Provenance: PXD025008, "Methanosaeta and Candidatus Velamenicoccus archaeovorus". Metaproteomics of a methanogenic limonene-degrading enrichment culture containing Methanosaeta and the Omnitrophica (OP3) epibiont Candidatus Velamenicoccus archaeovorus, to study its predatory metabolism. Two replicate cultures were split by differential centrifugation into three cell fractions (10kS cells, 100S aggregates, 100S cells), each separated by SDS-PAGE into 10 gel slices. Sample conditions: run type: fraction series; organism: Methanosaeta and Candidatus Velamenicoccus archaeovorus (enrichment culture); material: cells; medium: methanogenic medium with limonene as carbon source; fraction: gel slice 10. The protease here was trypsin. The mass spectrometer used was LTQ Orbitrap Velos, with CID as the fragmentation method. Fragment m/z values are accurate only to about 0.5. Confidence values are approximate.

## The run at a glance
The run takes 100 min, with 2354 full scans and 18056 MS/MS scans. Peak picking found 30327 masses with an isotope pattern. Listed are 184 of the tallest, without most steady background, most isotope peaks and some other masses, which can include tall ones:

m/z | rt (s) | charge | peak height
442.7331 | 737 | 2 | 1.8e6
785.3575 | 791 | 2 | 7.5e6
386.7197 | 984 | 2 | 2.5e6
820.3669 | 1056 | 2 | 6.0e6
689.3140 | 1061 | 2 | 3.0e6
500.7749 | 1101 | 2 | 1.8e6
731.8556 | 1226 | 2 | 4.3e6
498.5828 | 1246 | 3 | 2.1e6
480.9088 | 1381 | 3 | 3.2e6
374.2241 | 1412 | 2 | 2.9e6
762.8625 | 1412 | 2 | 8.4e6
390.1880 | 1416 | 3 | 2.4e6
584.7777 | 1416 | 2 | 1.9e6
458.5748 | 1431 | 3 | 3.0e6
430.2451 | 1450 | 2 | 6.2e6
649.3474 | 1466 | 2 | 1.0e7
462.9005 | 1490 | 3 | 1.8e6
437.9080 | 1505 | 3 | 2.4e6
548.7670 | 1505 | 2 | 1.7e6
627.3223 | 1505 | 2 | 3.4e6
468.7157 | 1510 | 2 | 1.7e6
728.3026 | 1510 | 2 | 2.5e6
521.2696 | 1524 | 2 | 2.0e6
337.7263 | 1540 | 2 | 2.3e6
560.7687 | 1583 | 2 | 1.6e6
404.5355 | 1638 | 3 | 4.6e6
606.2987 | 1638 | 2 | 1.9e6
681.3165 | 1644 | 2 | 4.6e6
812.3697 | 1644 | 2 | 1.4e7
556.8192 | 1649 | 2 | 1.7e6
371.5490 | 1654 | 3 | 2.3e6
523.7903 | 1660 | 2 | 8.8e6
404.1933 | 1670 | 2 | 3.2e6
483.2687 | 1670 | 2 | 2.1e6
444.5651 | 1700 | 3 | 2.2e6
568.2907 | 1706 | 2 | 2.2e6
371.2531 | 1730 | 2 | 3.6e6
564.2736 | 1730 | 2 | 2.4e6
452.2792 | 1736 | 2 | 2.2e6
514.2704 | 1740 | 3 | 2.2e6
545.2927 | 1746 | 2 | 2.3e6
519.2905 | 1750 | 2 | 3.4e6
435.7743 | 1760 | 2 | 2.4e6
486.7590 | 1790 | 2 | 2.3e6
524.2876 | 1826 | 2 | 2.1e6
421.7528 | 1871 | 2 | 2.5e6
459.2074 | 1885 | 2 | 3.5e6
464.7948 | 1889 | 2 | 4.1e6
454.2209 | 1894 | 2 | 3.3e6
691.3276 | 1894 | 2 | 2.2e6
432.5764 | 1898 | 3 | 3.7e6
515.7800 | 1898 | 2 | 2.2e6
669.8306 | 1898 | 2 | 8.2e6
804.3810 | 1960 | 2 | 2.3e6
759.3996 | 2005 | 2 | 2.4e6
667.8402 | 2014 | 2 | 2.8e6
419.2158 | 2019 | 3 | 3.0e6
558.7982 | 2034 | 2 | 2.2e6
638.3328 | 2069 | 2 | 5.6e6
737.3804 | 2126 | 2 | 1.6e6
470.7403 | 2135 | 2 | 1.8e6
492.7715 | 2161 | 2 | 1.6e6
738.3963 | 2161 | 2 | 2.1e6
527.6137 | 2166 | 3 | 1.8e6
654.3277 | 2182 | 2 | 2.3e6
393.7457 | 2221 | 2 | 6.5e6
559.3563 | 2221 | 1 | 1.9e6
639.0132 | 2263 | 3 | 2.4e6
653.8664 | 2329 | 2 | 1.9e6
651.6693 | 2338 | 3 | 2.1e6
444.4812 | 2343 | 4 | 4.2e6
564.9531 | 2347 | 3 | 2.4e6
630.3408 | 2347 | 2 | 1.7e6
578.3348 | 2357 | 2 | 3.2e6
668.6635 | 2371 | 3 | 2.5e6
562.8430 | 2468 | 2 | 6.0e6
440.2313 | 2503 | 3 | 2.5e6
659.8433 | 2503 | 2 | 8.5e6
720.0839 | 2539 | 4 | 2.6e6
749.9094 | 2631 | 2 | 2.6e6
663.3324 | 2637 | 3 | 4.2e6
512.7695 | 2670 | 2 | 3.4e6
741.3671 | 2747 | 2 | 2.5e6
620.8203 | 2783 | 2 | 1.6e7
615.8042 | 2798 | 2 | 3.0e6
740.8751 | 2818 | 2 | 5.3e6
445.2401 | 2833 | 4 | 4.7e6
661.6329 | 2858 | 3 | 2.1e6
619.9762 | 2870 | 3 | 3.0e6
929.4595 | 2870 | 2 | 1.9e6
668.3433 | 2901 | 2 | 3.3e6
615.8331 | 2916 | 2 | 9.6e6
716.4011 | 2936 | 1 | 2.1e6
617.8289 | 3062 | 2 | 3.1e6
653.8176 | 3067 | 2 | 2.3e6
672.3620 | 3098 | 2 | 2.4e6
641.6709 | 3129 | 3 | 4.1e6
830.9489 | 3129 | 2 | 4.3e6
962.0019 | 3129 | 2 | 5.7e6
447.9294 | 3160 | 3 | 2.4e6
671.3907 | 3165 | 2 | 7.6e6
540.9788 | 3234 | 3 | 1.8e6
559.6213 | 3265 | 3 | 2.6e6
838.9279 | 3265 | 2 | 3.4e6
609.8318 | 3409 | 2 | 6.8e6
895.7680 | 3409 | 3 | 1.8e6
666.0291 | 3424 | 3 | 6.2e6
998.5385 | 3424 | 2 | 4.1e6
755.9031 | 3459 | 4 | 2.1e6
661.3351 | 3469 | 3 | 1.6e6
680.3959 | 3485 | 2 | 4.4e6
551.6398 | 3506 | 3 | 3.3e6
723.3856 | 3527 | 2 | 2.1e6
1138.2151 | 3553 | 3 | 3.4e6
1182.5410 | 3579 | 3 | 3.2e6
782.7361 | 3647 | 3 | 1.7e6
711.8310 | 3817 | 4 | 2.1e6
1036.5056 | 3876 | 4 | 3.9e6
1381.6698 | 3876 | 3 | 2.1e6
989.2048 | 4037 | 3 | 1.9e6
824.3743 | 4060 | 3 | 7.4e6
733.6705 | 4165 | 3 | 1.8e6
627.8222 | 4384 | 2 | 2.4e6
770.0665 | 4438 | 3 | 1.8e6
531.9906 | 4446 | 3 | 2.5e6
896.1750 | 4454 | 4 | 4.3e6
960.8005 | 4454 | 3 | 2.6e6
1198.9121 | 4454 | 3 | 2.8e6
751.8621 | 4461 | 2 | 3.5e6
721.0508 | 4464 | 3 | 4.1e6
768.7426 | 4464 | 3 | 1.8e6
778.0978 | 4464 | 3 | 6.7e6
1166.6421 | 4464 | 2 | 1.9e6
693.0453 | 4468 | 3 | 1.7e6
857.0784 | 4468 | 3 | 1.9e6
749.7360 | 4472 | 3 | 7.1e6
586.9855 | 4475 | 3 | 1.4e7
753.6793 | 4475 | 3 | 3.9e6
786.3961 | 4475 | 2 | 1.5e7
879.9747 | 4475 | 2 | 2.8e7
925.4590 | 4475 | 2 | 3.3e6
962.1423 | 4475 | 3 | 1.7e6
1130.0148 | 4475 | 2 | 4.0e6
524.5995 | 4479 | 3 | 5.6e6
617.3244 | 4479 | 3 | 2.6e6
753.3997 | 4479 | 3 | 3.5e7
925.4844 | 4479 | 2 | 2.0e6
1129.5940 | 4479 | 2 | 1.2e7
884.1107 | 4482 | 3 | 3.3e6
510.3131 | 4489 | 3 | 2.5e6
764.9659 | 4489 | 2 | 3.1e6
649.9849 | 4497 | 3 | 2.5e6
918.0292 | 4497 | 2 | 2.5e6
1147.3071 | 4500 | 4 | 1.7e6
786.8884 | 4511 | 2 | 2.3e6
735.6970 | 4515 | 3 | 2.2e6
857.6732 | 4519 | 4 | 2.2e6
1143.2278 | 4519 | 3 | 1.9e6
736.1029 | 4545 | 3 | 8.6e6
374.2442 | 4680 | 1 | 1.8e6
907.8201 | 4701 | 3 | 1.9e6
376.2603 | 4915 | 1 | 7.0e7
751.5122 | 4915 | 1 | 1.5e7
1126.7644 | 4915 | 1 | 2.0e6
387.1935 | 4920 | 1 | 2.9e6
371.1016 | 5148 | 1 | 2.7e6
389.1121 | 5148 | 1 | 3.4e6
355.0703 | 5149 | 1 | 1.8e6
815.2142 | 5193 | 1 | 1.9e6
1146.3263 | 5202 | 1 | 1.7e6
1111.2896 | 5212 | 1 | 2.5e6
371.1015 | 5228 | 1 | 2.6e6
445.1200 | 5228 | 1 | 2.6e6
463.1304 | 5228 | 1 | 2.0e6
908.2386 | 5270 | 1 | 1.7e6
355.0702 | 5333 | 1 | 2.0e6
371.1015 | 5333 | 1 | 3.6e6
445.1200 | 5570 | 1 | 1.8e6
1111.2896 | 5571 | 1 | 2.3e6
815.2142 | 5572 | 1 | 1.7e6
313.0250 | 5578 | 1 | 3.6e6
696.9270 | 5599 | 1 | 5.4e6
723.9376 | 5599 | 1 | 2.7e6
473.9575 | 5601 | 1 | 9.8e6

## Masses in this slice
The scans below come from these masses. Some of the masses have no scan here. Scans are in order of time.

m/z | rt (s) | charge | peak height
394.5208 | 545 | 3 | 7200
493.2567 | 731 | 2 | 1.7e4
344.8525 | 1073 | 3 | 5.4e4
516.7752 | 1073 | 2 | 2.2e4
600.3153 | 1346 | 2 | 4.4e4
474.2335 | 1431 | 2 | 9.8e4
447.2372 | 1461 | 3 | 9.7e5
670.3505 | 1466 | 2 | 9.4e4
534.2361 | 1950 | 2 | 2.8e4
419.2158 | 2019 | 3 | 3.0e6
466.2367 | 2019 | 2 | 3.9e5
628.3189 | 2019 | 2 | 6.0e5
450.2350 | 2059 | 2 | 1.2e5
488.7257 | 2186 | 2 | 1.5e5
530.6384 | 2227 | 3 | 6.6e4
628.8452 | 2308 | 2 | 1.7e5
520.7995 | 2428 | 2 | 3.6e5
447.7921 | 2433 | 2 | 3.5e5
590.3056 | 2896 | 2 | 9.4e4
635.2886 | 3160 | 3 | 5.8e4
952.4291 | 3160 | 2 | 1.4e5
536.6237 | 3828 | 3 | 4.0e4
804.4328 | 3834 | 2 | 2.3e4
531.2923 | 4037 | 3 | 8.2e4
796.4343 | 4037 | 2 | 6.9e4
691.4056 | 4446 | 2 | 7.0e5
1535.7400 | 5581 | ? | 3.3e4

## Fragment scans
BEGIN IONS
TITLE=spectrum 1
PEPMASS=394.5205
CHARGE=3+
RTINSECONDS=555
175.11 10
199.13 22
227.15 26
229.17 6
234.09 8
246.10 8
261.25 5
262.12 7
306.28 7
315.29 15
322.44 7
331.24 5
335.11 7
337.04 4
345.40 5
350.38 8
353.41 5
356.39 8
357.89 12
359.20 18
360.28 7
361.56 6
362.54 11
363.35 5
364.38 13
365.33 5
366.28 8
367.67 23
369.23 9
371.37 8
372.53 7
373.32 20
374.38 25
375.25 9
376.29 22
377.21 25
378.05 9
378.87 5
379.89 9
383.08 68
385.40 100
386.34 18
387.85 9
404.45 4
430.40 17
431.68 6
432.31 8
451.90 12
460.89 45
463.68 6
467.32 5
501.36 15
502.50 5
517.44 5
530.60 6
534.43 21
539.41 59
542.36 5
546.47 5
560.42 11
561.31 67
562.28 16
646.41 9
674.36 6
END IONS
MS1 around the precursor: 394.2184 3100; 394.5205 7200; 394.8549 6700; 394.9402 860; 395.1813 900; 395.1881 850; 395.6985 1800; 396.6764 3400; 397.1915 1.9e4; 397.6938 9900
Top hit: unidentified

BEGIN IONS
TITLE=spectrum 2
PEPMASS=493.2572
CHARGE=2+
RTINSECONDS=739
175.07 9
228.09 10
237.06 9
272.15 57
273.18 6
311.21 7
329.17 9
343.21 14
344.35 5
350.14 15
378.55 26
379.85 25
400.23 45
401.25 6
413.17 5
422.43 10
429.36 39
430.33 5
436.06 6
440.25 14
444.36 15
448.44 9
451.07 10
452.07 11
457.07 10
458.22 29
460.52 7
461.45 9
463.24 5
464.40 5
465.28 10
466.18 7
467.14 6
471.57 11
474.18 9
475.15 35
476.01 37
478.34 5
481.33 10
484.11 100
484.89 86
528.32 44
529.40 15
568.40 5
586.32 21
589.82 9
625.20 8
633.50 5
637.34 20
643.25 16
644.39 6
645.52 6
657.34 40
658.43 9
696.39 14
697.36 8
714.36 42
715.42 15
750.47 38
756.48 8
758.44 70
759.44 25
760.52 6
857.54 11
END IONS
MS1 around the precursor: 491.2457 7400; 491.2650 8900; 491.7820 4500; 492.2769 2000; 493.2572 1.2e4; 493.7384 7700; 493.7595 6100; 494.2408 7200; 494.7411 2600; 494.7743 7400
Top hit: AGVTEQGAPR
Reliability: 99%
Competing matches: none
Marked peaks: y1 +R (175.07); y2 +P (272.15); y3 +A (343.21); y4 +G (400.23); y5 +Q (528.32); y6 +E (657.34); y7 +T (758.44); y7(2+) (379.85); y8 +V (857.54); y8(2+) (429.36); b3 +AGV (228.09); b4 +T (329.17); b5 +E (458.22); b6 +Q (586.32); b7 +G (643.25); b8 +A (714.36); b4-H2O (311.21); b5-H2O (440.25); b6-H2O (568.40); b7-H2O (625.20); b8-H2O (696.39); parent-H2O(2+) (484.11); y4+i (401.25); y5+i (529.40); b7+i (644.39); y6+i (658.43); b8+i (715.42); y7+i (759.44)

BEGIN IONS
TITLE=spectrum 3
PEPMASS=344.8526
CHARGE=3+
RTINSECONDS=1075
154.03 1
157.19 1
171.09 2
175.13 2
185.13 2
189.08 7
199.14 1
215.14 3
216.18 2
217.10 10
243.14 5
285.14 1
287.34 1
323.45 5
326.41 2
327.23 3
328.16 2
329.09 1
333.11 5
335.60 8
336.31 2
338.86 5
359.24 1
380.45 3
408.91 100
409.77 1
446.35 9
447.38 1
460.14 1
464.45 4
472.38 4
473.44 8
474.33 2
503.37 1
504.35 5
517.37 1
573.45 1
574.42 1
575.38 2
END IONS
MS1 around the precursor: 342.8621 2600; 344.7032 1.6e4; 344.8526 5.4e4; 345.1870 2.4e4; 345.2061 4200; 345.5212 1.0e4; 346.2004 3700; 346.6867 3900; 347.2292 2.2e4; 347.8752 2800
Top hit: SEGIRDSIR
Reliability: 85%
Competing matches: none
Marked peaks: y1 +R (175.13); y6(2+) (380.45); y7(2+) +G (408.91); y8(2+) +E (473.44); b2 +SE (217.10); a2 (189.08)

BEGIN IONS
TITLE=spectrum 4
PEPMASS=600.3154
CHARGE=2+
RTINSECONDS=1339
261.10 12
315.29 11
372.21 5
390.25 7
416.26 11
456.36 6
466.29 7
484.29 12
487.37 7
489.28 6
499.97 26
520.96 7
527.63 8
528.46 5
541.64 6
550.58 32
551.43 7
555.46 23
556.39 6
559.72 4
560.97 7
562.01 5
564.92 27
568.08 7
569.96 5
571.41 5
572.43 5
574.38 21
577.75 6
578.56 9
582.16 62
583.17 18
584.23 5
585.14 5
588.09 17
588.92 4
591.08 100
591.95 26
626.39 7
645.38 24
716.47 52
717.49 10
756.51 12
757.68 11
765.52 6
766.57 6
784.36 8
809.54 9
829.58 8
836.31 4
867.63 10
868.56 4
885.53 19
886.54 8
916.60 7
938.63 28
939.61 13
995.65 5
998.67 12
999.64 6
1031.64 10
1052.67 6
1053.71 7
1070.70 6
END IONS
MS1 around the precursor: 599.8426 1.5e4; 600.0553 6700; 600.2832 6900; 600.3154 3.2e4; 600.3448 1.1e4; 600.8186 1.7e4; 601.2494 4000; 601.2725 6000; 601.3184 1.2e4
Top hit: APDSLAASATPAK
Reliability: 99%
Competing matches: none
Marked peaks: y3 +PAK (315.29); y4 +T (416.26); y5 +A (487.37); y6 +S (574.38); y7 +A (645.38); y8 +A (716.47); y9 +L (829.58); y10 +S (916.60); y11 +D (1031.64); y12(2+) +P (564.92); b5 (484.29); b6 +A (555.46); b7 +A (626.39); b9 +SA (784.36); b10 +T (885.53); b12 +PA (1053.71); b5-H2O (466.29); b9-H2O (766.57); a5 (456.36); parent-H2O(2+) (591.08); y8+i (717.49); b10+i (886.54)

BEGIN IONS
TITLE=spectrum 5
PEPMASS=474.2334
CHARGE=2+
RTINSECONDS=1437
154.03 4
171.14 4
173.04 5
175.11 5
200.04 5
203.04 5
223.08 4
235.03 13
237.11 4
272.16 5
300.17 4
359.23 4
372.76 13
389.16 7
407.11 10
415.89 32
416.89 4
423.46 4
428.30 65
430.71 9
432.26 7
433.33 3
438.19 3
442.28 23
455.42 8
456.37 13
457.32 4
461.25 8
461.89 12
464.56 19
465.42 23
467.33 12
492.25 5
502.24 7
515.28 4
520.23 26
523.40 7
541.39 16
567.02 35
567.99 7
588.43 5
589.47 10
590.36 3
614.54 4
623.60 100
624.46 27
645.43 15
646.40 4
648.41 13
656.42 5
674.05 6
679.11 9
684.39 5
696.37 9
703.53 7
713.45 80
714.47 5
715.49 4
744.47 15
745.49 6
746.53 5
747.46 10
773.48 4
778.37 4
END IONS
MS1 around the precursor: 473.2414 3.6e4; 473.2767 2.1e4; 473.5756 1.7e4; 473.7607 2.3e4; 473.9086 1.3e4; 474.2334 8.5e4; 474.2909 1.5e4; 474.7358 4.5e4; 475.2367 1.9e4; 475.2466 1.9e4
Top hit: SM[Oxidation]GDIPGVR
Reliability: 99%
Competing matches: none
Marked peaks: y1 +R (175.11); y4 +PGV (428.30); y5 +I (541.39); y6 +D (656.42); y7 +G (713.45); y8(2+) +M[Oxidation] (430.71); b2 +SM[Oxidation] (235.03); b4 +GD (407.11); b5 +I (520.23); b8 +PGV (773.48); y5-H2O (523.40); y7-NH3 (696.37); b4-H2O (389.16); b5-H2O (502.24); a5 (492.25); parent-H2O(2+) (465.42); y7+i (714.47)

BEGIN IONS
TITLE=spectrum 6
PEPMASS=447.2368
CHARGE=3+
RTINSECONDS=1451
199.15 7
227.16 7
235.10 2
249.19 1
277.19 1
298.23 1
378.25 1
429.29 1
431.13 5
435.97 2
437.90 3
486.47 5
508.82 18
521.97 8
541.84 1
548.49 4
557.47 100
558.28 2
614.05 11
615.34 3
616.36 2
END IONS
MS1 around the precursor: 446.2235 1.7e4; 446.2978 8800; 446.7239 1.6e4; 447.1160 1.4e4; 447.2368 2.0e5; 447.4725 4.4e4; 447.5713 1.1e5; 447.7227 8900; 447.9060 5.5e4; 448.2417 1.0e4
Top hit: ILAATDGSEHGLR
Reliability: 99%
Competing matches: none
Marked peaks: y9(2+) (486.47); y10(2+) +A (521.97); y11(2+) +A (557.47); y12(2+) +L (614.05); b2 +IL (227.16); y11-H2O(2+) (548.49); a2 (199.15)

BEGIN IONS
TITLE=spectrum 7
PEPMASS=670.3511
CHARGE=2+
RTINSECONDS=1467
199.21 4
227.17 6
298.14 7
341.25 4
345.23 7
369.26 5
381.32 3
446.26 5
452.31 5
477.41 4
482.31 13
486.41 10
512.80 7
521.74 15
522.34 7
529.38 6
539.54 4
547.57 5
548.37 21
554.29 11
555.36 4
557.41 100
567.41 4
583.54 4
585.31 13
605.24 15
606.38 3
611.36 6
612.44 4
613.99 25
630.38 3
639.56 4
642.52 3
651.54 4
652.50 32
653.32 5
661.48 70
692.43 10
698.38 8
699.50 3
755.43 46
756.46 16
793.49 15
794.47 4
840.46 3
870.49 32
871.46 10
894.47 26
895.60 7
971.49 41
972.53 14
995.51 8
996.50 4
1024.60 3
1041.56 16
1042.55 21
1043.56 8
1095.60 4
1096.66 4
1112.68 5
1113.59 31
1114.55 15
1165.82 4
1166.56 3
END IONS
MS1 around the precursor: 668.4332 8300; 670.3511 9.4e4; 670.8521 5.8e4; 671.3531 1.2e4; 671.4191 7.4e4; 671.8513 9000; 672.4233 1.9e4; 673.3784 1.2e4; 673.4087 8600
The same neutral mass as scan 6, in a different charge state and at about the same time. The peaks in common include scan 6's b2, y9(2+), y10(2+), y11(2+) and y12(2+).
Top hit: ILAATDGSEHGLR
Reliability: 99%
Competing matches: none
Marked peaks: y3 +GLR (345.23); y4 +H (482.31); y5 +E (611.36); y6 +S (698.38); y7 +G (755.43); y8 +D (870.49); y9 +T (971.49); y9(2+) (486.41); y10 +A (1042.55); y10(2+) (521.74); y11 +A (1113.59); y11(2+) (557.41); y12(2+) +L (613.99); b2 +IL (227.17); b3 +A (298.14); b4 +A (369.26); b6 +TD (585.31); b7 +G (642.52); b10 +SEH (995.51); y11-H2O (1095.60); y11-H2O(2+) (548.37); b5-H2O (452.31); b6-H2O (567.41); b9-H2O (840.46); a2 (199.21); a4 (341.25); parent-H2O(2+) (661.48); y6+i (699.50); y7+i (756.46); y8+i (871.46); y9+i (972.53); b10+i (996.50); y10+i (1043.56); y11+i (1114.55)

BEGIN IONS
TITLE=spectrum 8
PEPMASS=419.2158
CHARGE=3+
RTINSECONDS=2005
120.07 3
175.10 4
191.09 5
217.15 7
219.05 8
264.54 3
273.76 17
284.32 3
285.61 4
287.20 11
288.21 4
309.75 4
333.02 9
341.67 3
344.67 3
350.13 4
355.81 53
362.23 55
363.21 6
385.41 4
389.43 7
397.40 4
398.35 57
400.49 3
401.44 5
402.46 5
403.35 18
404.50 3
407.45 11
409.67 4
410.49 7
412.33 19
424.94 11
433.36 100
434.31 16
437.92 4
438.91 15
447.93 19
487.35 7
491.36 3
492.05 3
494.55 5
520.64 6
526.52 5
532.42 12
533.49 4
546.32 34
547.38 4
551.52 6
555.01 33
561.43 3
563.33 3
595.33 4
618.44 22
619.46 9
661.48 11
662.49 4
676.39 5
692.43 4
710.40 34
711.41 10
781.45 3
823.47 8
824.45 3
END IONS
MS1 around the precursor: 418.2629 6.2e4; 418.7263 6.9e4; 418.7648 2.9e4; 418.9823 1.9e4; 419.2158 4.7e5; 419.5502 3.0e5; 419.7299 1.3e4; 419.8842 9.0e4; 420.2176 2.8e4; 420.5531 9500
Top hit: FGKDFDLASQK
Reliability: 99%
Competing matches: none
Marked peaks: y3 +SQK (362.23); y4 +A (433.36); y5 +L (546.32); y5(2+) (273.76); y6 +D (661.48); y9(2+) +KDF (526.52); y10(2+) +G (555.01); b3 +FGK (333.02); b5 +DF (595.33); b6 +D (710.40); b6(2+) (355.81); b7 +L (823.47); b7(2+) (412.33); b8(2+) +A (447.93); b9(2+) +S (491.36); b7-H2O(2+) (403.35); b8-H2O(2+) (438.91); y3+i (363.21); y4+i (434.31); y5+i (547.38); y6+i (662.49); b6+i (711.41); b7+i (824.45)

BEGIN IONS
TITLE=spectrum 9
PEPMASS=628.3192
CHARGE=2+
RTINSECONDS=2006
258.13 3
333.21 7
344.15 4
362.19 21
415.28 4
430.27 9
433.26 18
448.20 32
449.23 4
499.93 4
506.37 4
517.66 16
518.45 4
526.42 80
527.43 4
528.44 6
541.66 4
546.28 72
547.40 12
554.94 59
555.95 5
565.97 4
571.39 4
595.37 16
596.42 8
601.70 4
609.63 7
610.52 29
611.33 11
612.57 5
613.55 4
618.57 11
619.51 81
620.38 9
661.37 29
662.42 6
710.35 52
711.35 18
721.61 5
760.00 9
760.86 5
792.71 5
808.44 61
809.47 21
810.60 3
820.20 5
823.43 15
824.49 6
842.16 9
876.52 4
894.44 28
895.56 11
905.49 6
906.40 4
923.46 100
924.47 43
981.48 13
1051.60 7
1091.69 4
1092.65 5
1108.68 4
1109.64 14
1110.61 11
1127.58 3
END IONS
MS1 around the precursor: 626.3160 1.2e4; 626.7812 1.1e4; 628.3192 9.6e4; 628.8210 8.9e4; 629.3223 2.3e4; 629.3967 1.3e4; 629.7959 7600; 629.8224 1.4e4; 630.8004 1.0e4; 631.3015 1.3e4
Same neutral mass as scan 8, at another charge and at about the same time. Shared peaks include scan 8's b6, b7, y3, y4, y5, y6, y9(2+) and y10(2+).
Top hit: FGKDFDLASQK
Reliability: 99%
Competing matches: none
Marked peaks: y3 +SQK (362.19); y4 +A (433.26); y5 +L (546.28); y6 +D (661.37); y7 +F (808.44); y8 +D (923.46); y9 +K (1051.60); y9(2+) (526.42); y10 +G (1108.68); y10(2+) (554.94); b3 +FGK (333.21); b4 +D (448.20); b5 +F (595.37); b6 +D (710.35); b7 +L (823.43); b8 +A (894.44); b9 +S (981.48); b10 +Q (1109.64); y2-NH3 (258.13); y3-H2O (344.15); y4-H2O (415.28); y8-H2O (905.49); b4-H2O (430.27); b8-H2O (876.52); b10-NH3 (1092.65); parent-H2O(2+) (619.51); b4+i (449.23); y5+i (547.40); b5+i (596.42); y6+i (662.42); b6+i (711.35); y7+i (809.47); b7+i (824.49); b8+i (895.56); y8+i (924.47); b10+i (1110.61)

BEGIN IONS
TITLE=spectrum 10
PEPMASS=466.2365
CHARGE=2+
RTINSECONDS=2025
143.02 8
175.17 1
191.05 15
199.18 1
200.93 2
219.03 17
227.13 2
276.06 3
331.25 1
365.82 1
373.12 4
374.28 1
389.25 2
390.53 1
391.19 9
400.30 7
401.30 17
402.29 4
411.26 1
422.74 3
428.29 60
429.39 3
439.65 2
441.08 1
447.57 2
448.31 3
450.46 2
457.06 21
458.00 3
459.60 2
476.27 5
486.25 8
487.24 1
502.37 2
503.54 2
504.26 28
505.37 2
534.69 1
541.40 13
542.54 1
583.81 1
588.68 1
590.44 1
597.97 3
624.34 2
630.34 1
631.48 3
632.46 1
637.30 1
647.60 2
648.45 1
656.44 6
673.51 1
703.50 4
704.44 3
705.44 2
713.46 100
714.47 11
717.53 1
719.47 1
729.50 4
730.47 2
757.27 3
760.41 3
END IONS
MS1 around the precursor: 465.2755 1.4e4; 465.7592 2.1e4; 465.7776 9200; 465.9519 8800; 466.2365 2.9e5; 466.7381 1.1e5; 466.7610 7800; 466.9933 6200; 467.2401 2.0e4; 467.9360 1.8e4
Against scan 5, this peptide measures about 15.99 Da lighter. Recurring here: scan 5's y4, y5, y6 and y7. Shifted by that mass, divided by the ion's charge: scan 5's b2 to 219.03, b4 to 391.19, b5 to 504.26, b8 to 757.27, y8(2+) to 422.74.
Top hit: SMGDIPGVR
Reliability: 99%
Competing matches: none
Marked peaks: y4 (428.29); y5 +I (541.40); y6 +D (656.44); y7 +G (713.46); y8(2+) +M (422.74); b2 +SM (219.03); b3 +G (276.06); b4 +D (391.19); b5 +I (504.26); b8 +PGV (757.27); b4-H2O (373.12); b5-H2O (486.25); a2 (191.05); a5 (476.27); a8 (729.50); parent-H2O(2+) (457.06); b4-H2O+i (374.28); y4+i (429.39); b5-H2O+i (487.24); b5+i (505.37); y5+i (542.54); y7+i (714.47)

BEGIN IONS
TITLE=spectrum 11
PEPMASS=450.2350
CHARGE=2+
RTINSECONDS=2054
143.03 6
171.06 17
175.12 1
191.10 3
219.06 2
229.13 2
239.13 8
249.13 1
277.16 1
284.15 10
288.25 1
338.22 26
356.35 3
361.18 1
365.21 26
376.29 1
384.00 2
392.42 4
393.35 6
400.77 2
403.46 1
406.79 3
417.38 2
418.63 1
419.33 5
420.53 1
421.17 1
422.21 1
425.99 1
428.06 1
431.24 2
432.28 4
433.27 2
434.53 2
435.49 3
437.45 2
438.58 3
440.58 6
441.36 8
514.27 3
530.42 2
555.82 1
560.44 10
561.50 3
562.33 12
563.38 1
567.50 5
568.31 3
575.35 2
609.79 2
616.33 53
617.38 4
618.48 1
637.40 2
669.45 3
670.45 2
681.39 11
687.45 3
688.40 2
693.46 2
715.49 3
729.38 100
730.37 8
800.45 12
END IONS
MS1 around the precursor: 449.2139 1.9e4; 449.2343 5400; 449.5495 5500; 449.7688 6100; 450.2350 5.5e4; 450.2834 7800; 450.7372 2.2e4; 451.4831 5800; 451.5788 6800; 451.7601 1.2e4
Top hit: VALYDYR
Reliability: 98%
Competing matches: none
Marked peaks: y2 +YR (338.22); y4 +YD (616.33); y5 +L (729.38); y5(2+) (365.21); y6 +A (800.45); y6(2+) (400.77); b2 +VA (171.06); b3 +L (284.15); b5 +YD (562.33); a4 (419.33); parent-H2O(2+) (441.36); b5+i (563.38); y4+i (617.38); y5+i (730.37)

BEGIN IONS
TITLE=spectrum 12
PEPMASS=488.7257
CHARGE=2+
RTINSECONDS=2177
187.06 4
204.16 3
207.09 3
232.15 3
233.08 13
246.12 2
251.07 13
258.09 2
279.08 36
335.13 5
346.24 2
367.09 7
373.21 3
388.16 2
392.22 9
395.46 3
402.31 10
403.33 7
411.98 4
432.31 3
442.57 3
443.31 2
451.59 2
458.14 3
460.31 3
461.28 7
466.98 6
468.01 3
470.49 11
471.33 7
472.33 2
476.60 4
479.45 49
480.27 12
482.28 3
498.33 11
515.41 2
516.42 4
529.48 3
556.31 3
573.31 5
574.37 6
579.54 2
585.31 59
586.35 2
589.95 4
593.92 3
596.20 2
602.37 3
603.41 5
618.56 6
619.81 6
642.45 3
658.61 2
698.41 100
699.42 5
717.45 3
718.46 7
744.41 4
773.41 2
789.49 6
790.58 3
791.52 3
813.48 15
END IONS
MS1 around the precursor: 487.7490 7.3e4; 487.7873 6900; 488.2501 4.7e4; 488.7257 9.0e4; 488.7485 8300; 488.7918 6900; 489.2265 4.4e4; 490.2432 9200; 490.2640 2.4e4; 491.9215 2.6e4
Top hit: YDISYMGK
Reliability: 99%
Competing matches: none
Marked peaks: y2 +GK (204.16); y3 +M (335.13); y4 +Y (498.33); y5 +S (585.31); y6 +I (698.41); y7 +D (813.48); b2 +YD (279.08); b3 +I (392.22); b5 +SY (642.45); b6 +M (773.41); b4-H2O (461.28); a2 (251.07); y5+i (586.35); y6+i (699.42)

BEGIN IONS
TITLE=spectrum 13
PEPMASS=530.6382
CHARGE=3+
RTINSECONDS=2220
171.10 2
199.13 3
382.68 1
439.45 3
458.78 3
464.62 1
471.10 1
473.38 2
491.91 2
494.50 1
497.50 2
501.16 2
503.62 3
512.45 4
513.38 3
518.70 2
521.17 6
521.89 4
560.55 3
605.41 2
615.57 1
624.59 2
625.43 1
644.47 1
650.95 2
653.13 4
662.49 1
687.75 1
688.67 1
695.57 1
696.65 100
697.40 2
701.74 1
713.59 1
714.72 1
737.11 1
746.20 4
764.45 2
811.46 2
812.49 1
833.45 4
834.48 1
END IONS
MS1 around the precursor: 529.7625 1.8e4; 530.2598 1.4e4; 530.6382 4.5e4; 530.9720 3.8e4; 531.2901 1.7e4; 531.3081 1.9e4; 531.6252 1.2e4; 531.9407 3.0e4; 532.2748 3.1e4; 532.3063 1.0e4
Top hit: VVSGQIEIPHAQIAK
Reliability: 99%
Competing matches: none
Marked peaks: y7 (764.45); y8(2+) +I (439.45); y10(2+) +IE (560.55); y12(2+) +GQ (653.13); y13(2+) +S (696.65); y14(2+) +V (746.20); b2 +VV (199.13); b10-H2O(2+) (521.89); a2 (171.10)

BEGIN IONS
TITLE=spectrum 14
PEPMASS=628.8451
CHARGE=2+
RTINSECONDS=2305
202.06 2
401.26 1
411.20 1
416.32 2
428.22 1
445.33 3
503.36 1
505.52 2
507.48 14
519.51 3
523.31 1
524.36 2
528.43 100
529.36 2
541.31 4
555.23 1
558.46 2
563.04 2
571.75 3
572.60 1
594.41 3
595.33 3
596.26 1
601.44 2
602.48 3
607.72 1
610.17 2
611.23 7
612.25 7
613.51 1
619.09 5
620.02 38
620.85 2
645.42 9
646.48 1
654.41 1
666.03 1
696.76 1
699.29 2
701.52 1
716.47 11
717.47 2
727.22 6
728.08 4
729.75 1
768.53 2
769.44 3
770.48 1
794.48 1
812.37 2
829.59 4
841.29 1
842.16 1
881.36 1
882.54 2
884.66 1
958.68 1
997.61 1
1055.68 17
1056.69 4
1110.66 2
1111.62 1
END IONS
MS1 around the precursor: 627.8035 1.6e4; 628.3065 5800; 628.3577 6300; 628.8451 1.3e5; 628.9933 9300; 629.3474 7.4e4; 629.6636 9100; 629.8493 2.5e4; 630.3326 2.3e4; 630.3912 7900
Top hit: NSPELASINAIK
Reliability: 99%
Competing matches: none
Marked peaks: y4 (445.33); y5 +I (558.46); y6 +S (645.42); y7 +A (716.47); y8 +L (829.59); y10 +PE (1055.68); y10(2+) (528.43); b5 (541.31); b7 +AS (699.29); b11 (1110.66); y10-H2O(2+) (519.51); y11-H2O(2+) (563.04); b6-H2O (594.41); parent-H2O(2+) (620.02); y6+i (646.48); y7+i (717.47); y10+i (1056.69); b11+i (1111.62)

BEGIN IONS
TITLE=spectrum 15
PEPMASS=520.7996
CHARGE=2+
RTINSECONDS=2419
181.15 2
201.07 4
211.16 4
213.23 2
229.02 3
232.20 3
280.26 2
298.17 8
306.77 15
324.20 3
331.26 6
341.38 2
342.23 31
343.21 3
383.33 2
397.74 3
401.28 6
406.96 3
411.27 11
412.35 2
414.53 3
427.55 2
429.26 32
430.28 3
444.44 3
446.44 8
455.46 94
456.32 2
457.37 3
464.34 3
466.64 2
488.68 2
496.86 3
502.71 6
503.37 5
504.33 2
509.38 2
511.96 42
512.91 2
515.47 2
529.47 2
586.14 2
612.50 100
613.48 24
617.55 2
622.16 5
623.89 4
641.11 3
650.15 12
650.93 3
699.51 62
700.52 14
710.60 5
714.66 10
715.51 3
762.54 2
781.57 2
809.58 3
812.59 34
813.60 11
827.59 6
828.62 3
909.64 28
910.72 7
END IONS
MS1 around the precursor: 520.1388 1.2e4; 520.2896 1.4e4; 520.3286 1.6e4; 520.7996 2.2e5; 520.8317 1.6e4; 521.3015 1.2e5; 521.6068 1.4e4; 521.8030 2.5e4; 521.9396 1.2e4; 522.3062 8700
Top hit: MPLSPAIVGR
Reliability: 99%
Competing matches: none
Marked peaks: y2 +GR (232.20); y3 +V (331.26); y4 +I (444.44); y5 +A (515.47); y6 +P (612.50); y6(2+) (306.77); y7 +S (699.51); y8 +L (812.59); y9 +P (909.64); y9(2+) (455.46); b3 +MPL (342.23); b4 +S (429.26); b7 +PAI (710.60); b8 +V (809.58); y9-H2O(2+) (446.44); b2-H2O (211.16); b3-H2O (324.20); b4-H2O (411.27); a4 (401.28); parent-H2O(2+) (511.96); b4-H2O+i (412.35); b4+i (430.28); y6+i (613.48); y7+i (700.52); y8+i (813.60); y9+i (910.72)

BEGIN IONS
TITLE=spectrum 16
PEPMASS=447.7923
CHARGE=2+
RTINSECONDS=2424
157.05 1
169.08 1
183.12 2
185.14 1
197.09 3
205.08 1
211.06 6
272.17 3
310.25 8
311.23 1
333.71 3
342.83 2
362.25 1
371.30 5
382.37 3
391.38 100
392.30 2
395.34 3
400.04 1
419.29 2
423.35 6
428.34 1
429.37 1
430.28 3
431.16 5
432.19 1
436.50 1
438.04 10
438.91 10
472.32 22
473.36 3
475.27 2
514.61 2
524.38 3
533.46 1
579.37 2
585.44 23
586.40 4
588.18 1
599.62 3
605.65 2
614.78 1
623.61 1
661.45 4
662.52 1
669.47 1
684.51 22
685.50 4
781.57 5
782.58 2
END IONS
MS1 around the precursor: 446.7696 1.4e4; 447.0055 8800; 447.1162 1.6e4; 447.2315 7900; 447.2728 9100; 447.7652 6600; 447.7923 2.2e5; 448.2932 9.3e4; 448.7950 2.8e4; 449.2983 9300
Top hit: IPVLTVPR
Reliability: 99%
Competing matches: none
Marked peaks: y2 +PR (272.17); y3 +V (371.30); y4 +T (472.32); y5 +L (585.44); y6 +V (684.51); y6(2+) (342.83); y7 +P (781.57); y7(2+) (391.38); b2 +IP (211.06); b3 +V (310.25); b4 +L (423.35); b5 +T (524.38); a2 (183.12); a4 (395.34); parent-H2O(2+) (438.91); y4+i (473.36); y5+i (586.40); y6+i (685.50); y7+i (782.58)

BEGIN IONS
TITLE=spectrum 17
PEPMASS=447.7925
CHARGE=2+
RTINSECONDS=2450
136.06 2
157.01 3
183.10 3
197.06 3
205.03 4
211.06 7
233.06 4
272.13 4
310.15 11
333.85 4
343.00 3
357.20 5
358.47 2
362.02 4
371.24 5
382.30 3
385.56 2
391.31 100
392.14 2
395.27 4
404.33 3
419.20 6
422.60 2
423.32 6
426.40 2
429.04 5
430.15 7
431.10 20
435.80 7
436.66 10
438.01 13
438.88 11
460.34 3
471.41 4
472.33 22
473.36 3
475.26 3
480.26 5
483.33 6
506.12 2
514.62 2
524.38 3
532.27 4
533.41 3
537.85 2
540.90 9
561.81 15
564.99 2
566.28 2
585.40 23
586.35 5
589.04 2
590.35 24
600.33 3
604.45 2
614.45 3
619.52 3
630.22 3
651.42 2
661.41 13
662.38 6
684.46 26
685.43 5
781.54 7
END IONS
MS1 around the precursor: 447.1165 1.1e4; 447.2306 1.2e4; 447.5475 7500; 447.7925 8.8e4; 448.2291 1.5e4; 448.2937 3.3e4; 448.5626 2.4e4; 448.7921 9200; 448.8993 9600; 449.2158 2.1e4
The same precursor as scan 16 and at about the same time. The peaks in common include that scan's b5, y2, y3, y4, y5, y6, y7 and y7(2+).
Top hit: IPVLTVPR
Reliability: 99%
Competing matches: none
Marked peaks: y2 +PR (272.13); y3 +V (371.24); y4 +T (472.33); y5 +L (585.40); y6 +V (684.46); y7 +P (781.54); y7(2+) (391.31); b2 +IP (211.06); b3 +V (310.15); b4 +L (423.32); b5 +T (524.38); a2 (183.10); a4 (395.27); y4+i (473.36); y5+i (586.35); y6+i (685.43)

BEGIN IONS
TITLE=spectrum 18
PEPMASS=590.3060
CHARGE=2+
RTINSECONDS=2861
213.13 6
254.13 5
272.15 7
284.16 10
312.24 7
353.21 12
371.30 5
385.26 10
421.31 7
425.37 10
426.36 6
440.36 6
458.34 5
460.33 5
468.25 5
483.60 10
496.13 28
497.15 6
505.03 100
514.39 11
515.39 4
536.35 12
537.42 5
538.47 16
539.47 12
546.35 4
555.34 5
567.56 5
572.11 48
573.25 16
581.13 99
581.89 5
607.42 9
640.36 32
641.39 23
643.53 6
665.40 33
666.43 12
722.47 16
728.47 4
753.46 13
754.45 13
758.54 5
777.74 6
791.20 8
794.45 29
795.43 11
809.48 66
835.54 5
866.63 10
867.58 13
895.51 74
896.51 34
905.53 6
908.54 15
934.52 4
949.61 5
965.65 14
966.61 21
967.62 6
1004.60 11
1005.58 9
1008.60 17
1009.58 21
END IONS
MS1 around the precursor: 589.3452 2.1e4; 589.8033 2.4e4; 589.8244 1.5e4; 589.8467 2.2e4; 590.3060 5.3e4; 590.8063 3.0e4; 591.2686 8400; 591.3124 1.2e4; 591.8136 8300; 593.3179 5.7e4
Top hit: GIITEEDFVR isolated at M+1
Reliability: 99%
Competing matches: none
Marked peaks: y3 +FVR (421.31); y4 +D (536.35); y5 +E (665.40); y6 +E (794.45); y7 +T (895.51); y8 +I (1008.60); y8(2+) (505.03); b3 +GII (284.16); b4 +T (385.26); b5 +E (514.39); b6 +E (643.53); b7 +D (758.54); b8 +F (905.53); b9 +V (1004.60); parent-H2O(2+) (581.13); b5+i (515.39); y4+i (537.42); y5+i (666.43); y6+i (795.43); y7+i (896.51)

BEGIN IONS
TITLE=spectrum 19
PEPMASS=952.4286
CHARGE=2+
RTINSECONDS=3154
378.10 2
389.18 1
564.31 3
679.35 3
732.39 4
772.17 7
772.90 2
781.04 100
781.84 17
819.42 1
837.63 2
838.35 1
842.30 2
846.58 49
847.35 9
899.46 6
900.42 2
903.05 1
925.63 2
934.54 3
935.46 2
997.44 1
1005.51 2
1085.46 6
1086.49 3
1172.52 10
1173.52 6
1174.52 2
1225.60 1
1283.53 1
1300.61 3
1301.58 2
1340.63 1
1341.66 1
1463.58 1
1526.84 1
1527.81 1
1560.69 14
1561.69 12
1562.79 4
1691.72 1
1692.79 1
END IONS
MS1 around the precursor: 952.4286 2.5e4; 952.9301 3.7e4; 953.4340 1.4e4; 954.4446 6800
Top hit: VLMPYQSGEGYDWSSGK
Reliability: 99%
Competing matches: none
Marked peaks: y5 (564.31); y6 +D (679.35); y8 +GY (899.46); y10 +GE (1085.46); y11 +S (1172.52); y12 +Q (1300.61); y14 +PY (1560.69); y14(2+) (781.04); y15(2+) +M (846.58); b6 (732.39); b7 +S (819.42); b9 +GE (1005.51); b11 +GY (1225.60); b12 +D (1340.63); y8+i (900.42); y10+i (1086.49); y11+i (1173.52); y12+i (1301.58); b12+i (1341.66); y14+i (1561.69)

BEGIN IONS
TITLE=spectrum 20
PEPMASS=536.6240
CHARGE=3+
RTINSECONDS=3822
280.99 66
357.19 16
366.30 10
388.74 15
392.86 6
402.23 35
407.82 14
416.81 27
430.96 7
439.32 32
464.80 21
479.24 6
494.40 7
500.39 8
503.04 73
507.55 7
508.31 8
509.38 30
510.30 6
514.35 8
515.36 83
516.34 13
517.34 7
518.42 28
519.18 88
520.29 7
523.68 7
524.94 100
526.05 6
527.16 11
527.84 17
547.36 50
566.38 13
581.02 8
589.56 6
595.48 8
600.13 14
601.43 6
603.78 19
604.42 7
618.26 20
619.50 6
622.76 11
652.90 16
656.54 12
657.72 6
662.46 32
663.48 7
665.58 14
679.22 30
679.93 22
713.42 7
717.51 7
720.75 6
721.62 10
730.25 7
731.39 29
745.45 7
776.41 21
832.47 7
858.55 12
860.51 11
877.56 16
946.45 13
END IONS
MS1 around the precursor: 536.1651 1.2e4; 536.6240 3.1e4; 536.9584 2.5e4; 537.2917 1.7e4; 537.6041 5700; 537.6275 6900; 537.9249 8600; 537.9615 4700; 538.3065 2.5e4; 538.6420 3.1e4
Top hit: M[Oxidation]LQQTLTNFINLR
Reliability: 99%
Competing matches: none
Marked peaks: y3 +NLR (402.23); y4 +I (515.36); y5 +F (662.46); y6 +N (776.41); y6(2+) (388.74); y7 +T (877.56); y7(2+) (439.32); b5 (618.26); b6 +L (731.39); b6(2+) (366.30); b7 +T (832.47); b7(2+) (416.81); b8 +N (946.45); b9(2+) +F (547.36); b10(2+) +I (603.78); b12(2+) +NL (717.51); b6-H2O(2+) (357.19); b7-H2O(2+) (407.82); b8-H2O(2+) (464.80); y4+i (516.34); y5+i (663.48)

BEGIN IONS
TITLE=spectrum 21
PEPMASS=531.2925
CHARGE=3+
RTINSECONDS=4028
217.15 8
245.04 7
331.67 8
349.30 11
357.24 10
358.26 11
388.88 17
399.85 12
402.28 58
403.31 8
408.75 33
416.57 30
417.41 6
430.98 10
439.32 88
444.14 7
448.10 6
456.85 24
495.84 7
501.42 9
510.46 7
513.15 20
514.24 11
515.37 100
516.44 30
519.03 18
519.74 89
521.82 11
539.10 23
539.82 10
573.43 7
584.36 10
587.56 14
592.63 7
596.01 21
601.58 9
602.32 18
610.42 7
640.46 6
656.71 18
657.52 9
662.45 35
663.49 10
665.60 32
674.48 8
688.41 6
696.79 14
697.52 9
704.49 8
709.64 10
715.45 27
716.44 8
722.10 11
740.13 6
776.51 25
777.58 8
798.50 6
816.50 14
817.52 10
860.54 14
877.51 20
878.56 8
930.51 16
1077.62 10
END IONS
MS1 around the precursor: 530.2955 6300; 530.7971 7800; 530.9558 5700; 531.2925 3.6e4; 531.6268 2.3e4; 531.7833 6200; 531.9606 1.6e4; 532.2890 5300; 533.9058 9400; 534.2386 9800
Compared with scan 20, this peptide measures about 15.99 Da lighter. Shared peaks include that scan's y3, y4, y5, y6, y6(2+), y7 and y7(2+). Moved by the same mass, divided by the ion's charge: scan 20's b5 to 602.32, b6 to 715.45, b6(2+) to 358.26, b7 to 816.50, b7(2+) to 408.75.
Top hit: MLQQTLTNFINLR
Reliability: 99%
Competing matches: none
Marked peaks: y3 +NLR (402.28); y4 +I (515.37); y5 +F (662.45); y6 +N (776.51); y6(2+) (388.88); y7 +T (877.51); y7(2+) (439.32); y8(2+) +L (495.84); y10(2+) +QT (610.42); y11(2+) +Q (674.48); b2 +ML (245.04); b4 +QQ (501.42); b5 +T (602.32); b6 +L (715.45); b6(2+) (358.26); b7 +T (816.50); b7(2+) (408.75); b8 +N (930.51); b9 +F (1077.62); b10(2+) +I (596.01); b12(2+) +NL (709.64); y7-NH3 (860.54); y10-H2O(2+) (601.58); y11-H2O(2+) (665.60); y12-H2O(2+) (722.10); b5-H2O (584.36); b6-H2O(2+) (349.30); b7-H2O (798.50); b7-H2O(2+) (399.85); b8-H2O(2+) (456.85); a2 (217.15); y3+i (403.31); y4+i (516.44); y5+i (663.49); b6+i (716.44); y6+i (777.58); y7+i (878.56)

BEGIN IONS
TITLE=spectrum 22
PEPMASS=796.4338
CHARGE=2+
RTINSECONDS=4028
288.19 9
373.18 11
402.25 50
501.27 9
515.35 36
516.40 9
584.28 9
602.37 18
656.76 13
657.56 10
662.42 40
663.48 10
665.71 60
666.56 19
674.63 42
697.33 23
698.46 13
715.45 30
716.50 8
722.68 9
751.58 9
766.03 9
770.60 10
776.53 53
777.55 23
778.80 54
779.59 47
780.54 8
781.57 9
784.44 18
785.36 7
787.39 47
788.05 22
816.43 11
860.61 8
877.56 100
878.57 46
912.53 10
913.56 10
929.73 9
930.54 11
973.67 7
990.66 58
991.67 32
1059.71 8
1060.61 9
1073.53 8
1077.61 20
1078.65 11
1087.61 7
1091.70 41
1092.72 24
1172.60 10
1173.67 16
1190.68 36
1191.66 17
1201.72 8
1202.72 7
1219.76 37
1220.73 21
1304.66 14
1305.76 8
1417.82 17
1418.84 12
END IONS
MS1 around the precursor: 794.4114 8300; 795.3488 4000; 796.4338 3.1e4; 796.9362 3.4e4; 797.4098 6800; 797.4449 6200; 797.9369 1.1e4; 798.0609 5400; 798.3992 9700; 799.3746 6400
Same neutral mass as scan 21, in a different charge state and at about the same time. Recurring here: that scan's b8, b9, y3, y4, y5, y6, y7 and y11(2+).
Top hit: MLQQTLTNFINLR
Reliability: 99%
Competing matches: none
Marked peaks: y2 +LR (288.19); y3 +N (402.25); y4 +I (515.35); y5 +F (662.42); y6 +N (776.53); y7 +T (877.56); y8 +L (990.66); y9 +T (1091.70); y10 +Q (1219.76); y11(2+) +Q (674.63); b3 +MLQ (373.18); b4 +Q (501.27); b5 +T (602.37); b6 +L (715.45); b7 +T (816.43); b8 +N (930.54); b9 +F (1077.61); b10 +I (1190.68); b11 +N (1304.66); b12 +L (1417.82); y7-NH3 (860.61); y8-NH3 (973.67); y9-H2O (1073.53); y10-H2O (1201.72); b5-H2O (584.28); b8-H2O (912.53); b9-NH3 (1060.61); b10-H2O (1172.60); b10-NH3 (1173.67); parent-H2O(2+) (787.39); y4+i (516.40); y5+i (663.48); b6+i (716.50); y6+i (777.55); y7+i (878.57); y8+i (991.67); b9+i (1078.65); y9+i (1092.72); b10+i (1191.66); y10+i (1220.73); b11+i (1305.76); b12+i (1418.84)

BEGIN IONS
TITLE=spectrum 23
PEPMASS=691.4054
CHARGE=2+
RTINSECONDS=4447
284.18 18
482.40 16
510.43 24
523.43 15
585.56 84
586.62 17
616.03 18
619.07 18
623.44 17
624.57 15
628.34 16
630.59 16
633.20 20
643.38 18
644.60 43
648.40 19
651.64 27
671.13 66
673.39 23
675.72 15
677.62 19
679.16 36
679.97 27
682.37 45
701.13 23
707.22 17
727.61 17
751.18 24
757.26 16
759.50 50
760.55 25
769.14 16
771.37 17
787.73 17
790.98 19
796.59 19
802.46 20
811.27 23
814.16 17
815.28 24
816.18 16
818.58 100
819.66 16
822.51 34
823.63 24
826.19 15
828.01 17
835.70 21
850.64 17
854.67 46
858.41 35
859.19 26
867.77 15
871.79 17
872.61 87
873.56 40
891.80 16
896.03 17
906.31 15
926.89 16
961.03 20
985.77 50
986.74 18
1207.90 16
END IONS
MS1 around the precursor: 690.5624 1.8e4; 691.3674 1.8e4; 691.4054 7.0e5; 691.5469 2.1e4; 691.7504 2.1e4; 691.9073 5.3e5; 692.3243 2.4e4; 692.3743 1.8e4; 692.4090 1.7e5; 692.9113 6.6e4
Top hit: PDALLIDIIKDR
Reliability: 99%
Competing matches: none
Marked peaks: y5 (644.60); y6 +D (759.50); y7 +I (872.61); y8 +L (985.77); y10(2+) +AL (585.56); b3 +PDA (284.18); b5 +LL (510.43); b6 +I (623.44); b11 (1207.90); a5 (482.40); parent-H2O(2+) (682.37); y6+i (760.55); y7+i (873.56); y8+i (986.74)

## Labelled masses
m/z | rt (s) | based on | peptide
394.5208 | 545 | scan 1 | unknown
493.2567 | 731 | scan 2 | AGVTEQGAPR
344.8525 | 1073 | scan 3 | SEGIRDSIR
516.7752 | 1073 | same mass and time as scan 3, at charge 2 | SEGIRDSIR
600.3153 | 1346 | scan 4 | APDSLAASATPAK
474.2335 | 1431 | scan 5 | SM[Oxidation]GDIPGVR
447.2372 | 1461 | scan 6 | ILAATDGSEHGLR
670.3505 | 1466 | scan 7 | ILAATDGSEHGLR
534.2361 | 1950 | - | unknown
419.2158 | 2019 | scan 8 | FGKDFDLASQK
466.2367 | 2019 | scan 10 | SMGDIPGVR
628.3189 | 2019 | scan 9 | FGKDFDLASQK
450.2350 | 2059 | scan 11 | VALYDYR
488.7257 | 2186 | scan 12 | YDISYMGK
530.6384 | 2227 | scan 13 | VVSGQIEIPHAQIAK
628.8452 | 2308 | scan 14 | NSPELASINAIK
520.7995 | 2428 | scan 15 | MPLSPAIVGR
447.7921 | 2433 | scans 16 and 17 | IPVLTVPR
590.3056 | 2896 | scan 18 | GIITEEDFVR isolated at M+1
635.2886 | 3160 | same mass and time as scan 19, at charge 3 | VLMPYQSGEGYDWSSGK
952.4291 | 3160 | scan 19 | VLMPYQSGEGYDWSSGK
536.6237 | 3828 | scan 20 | M[Oxidation]LQQTLTNFINLR
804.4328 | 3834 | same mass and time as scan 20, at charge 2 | M[Oxidation]LQQTLTNFINLR
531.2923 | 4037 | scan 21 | MLQQTLTNFINLR
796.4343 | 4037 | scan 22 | MLQQTLTNFINLR
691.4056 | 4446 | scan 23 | PDALLIDIIKDR
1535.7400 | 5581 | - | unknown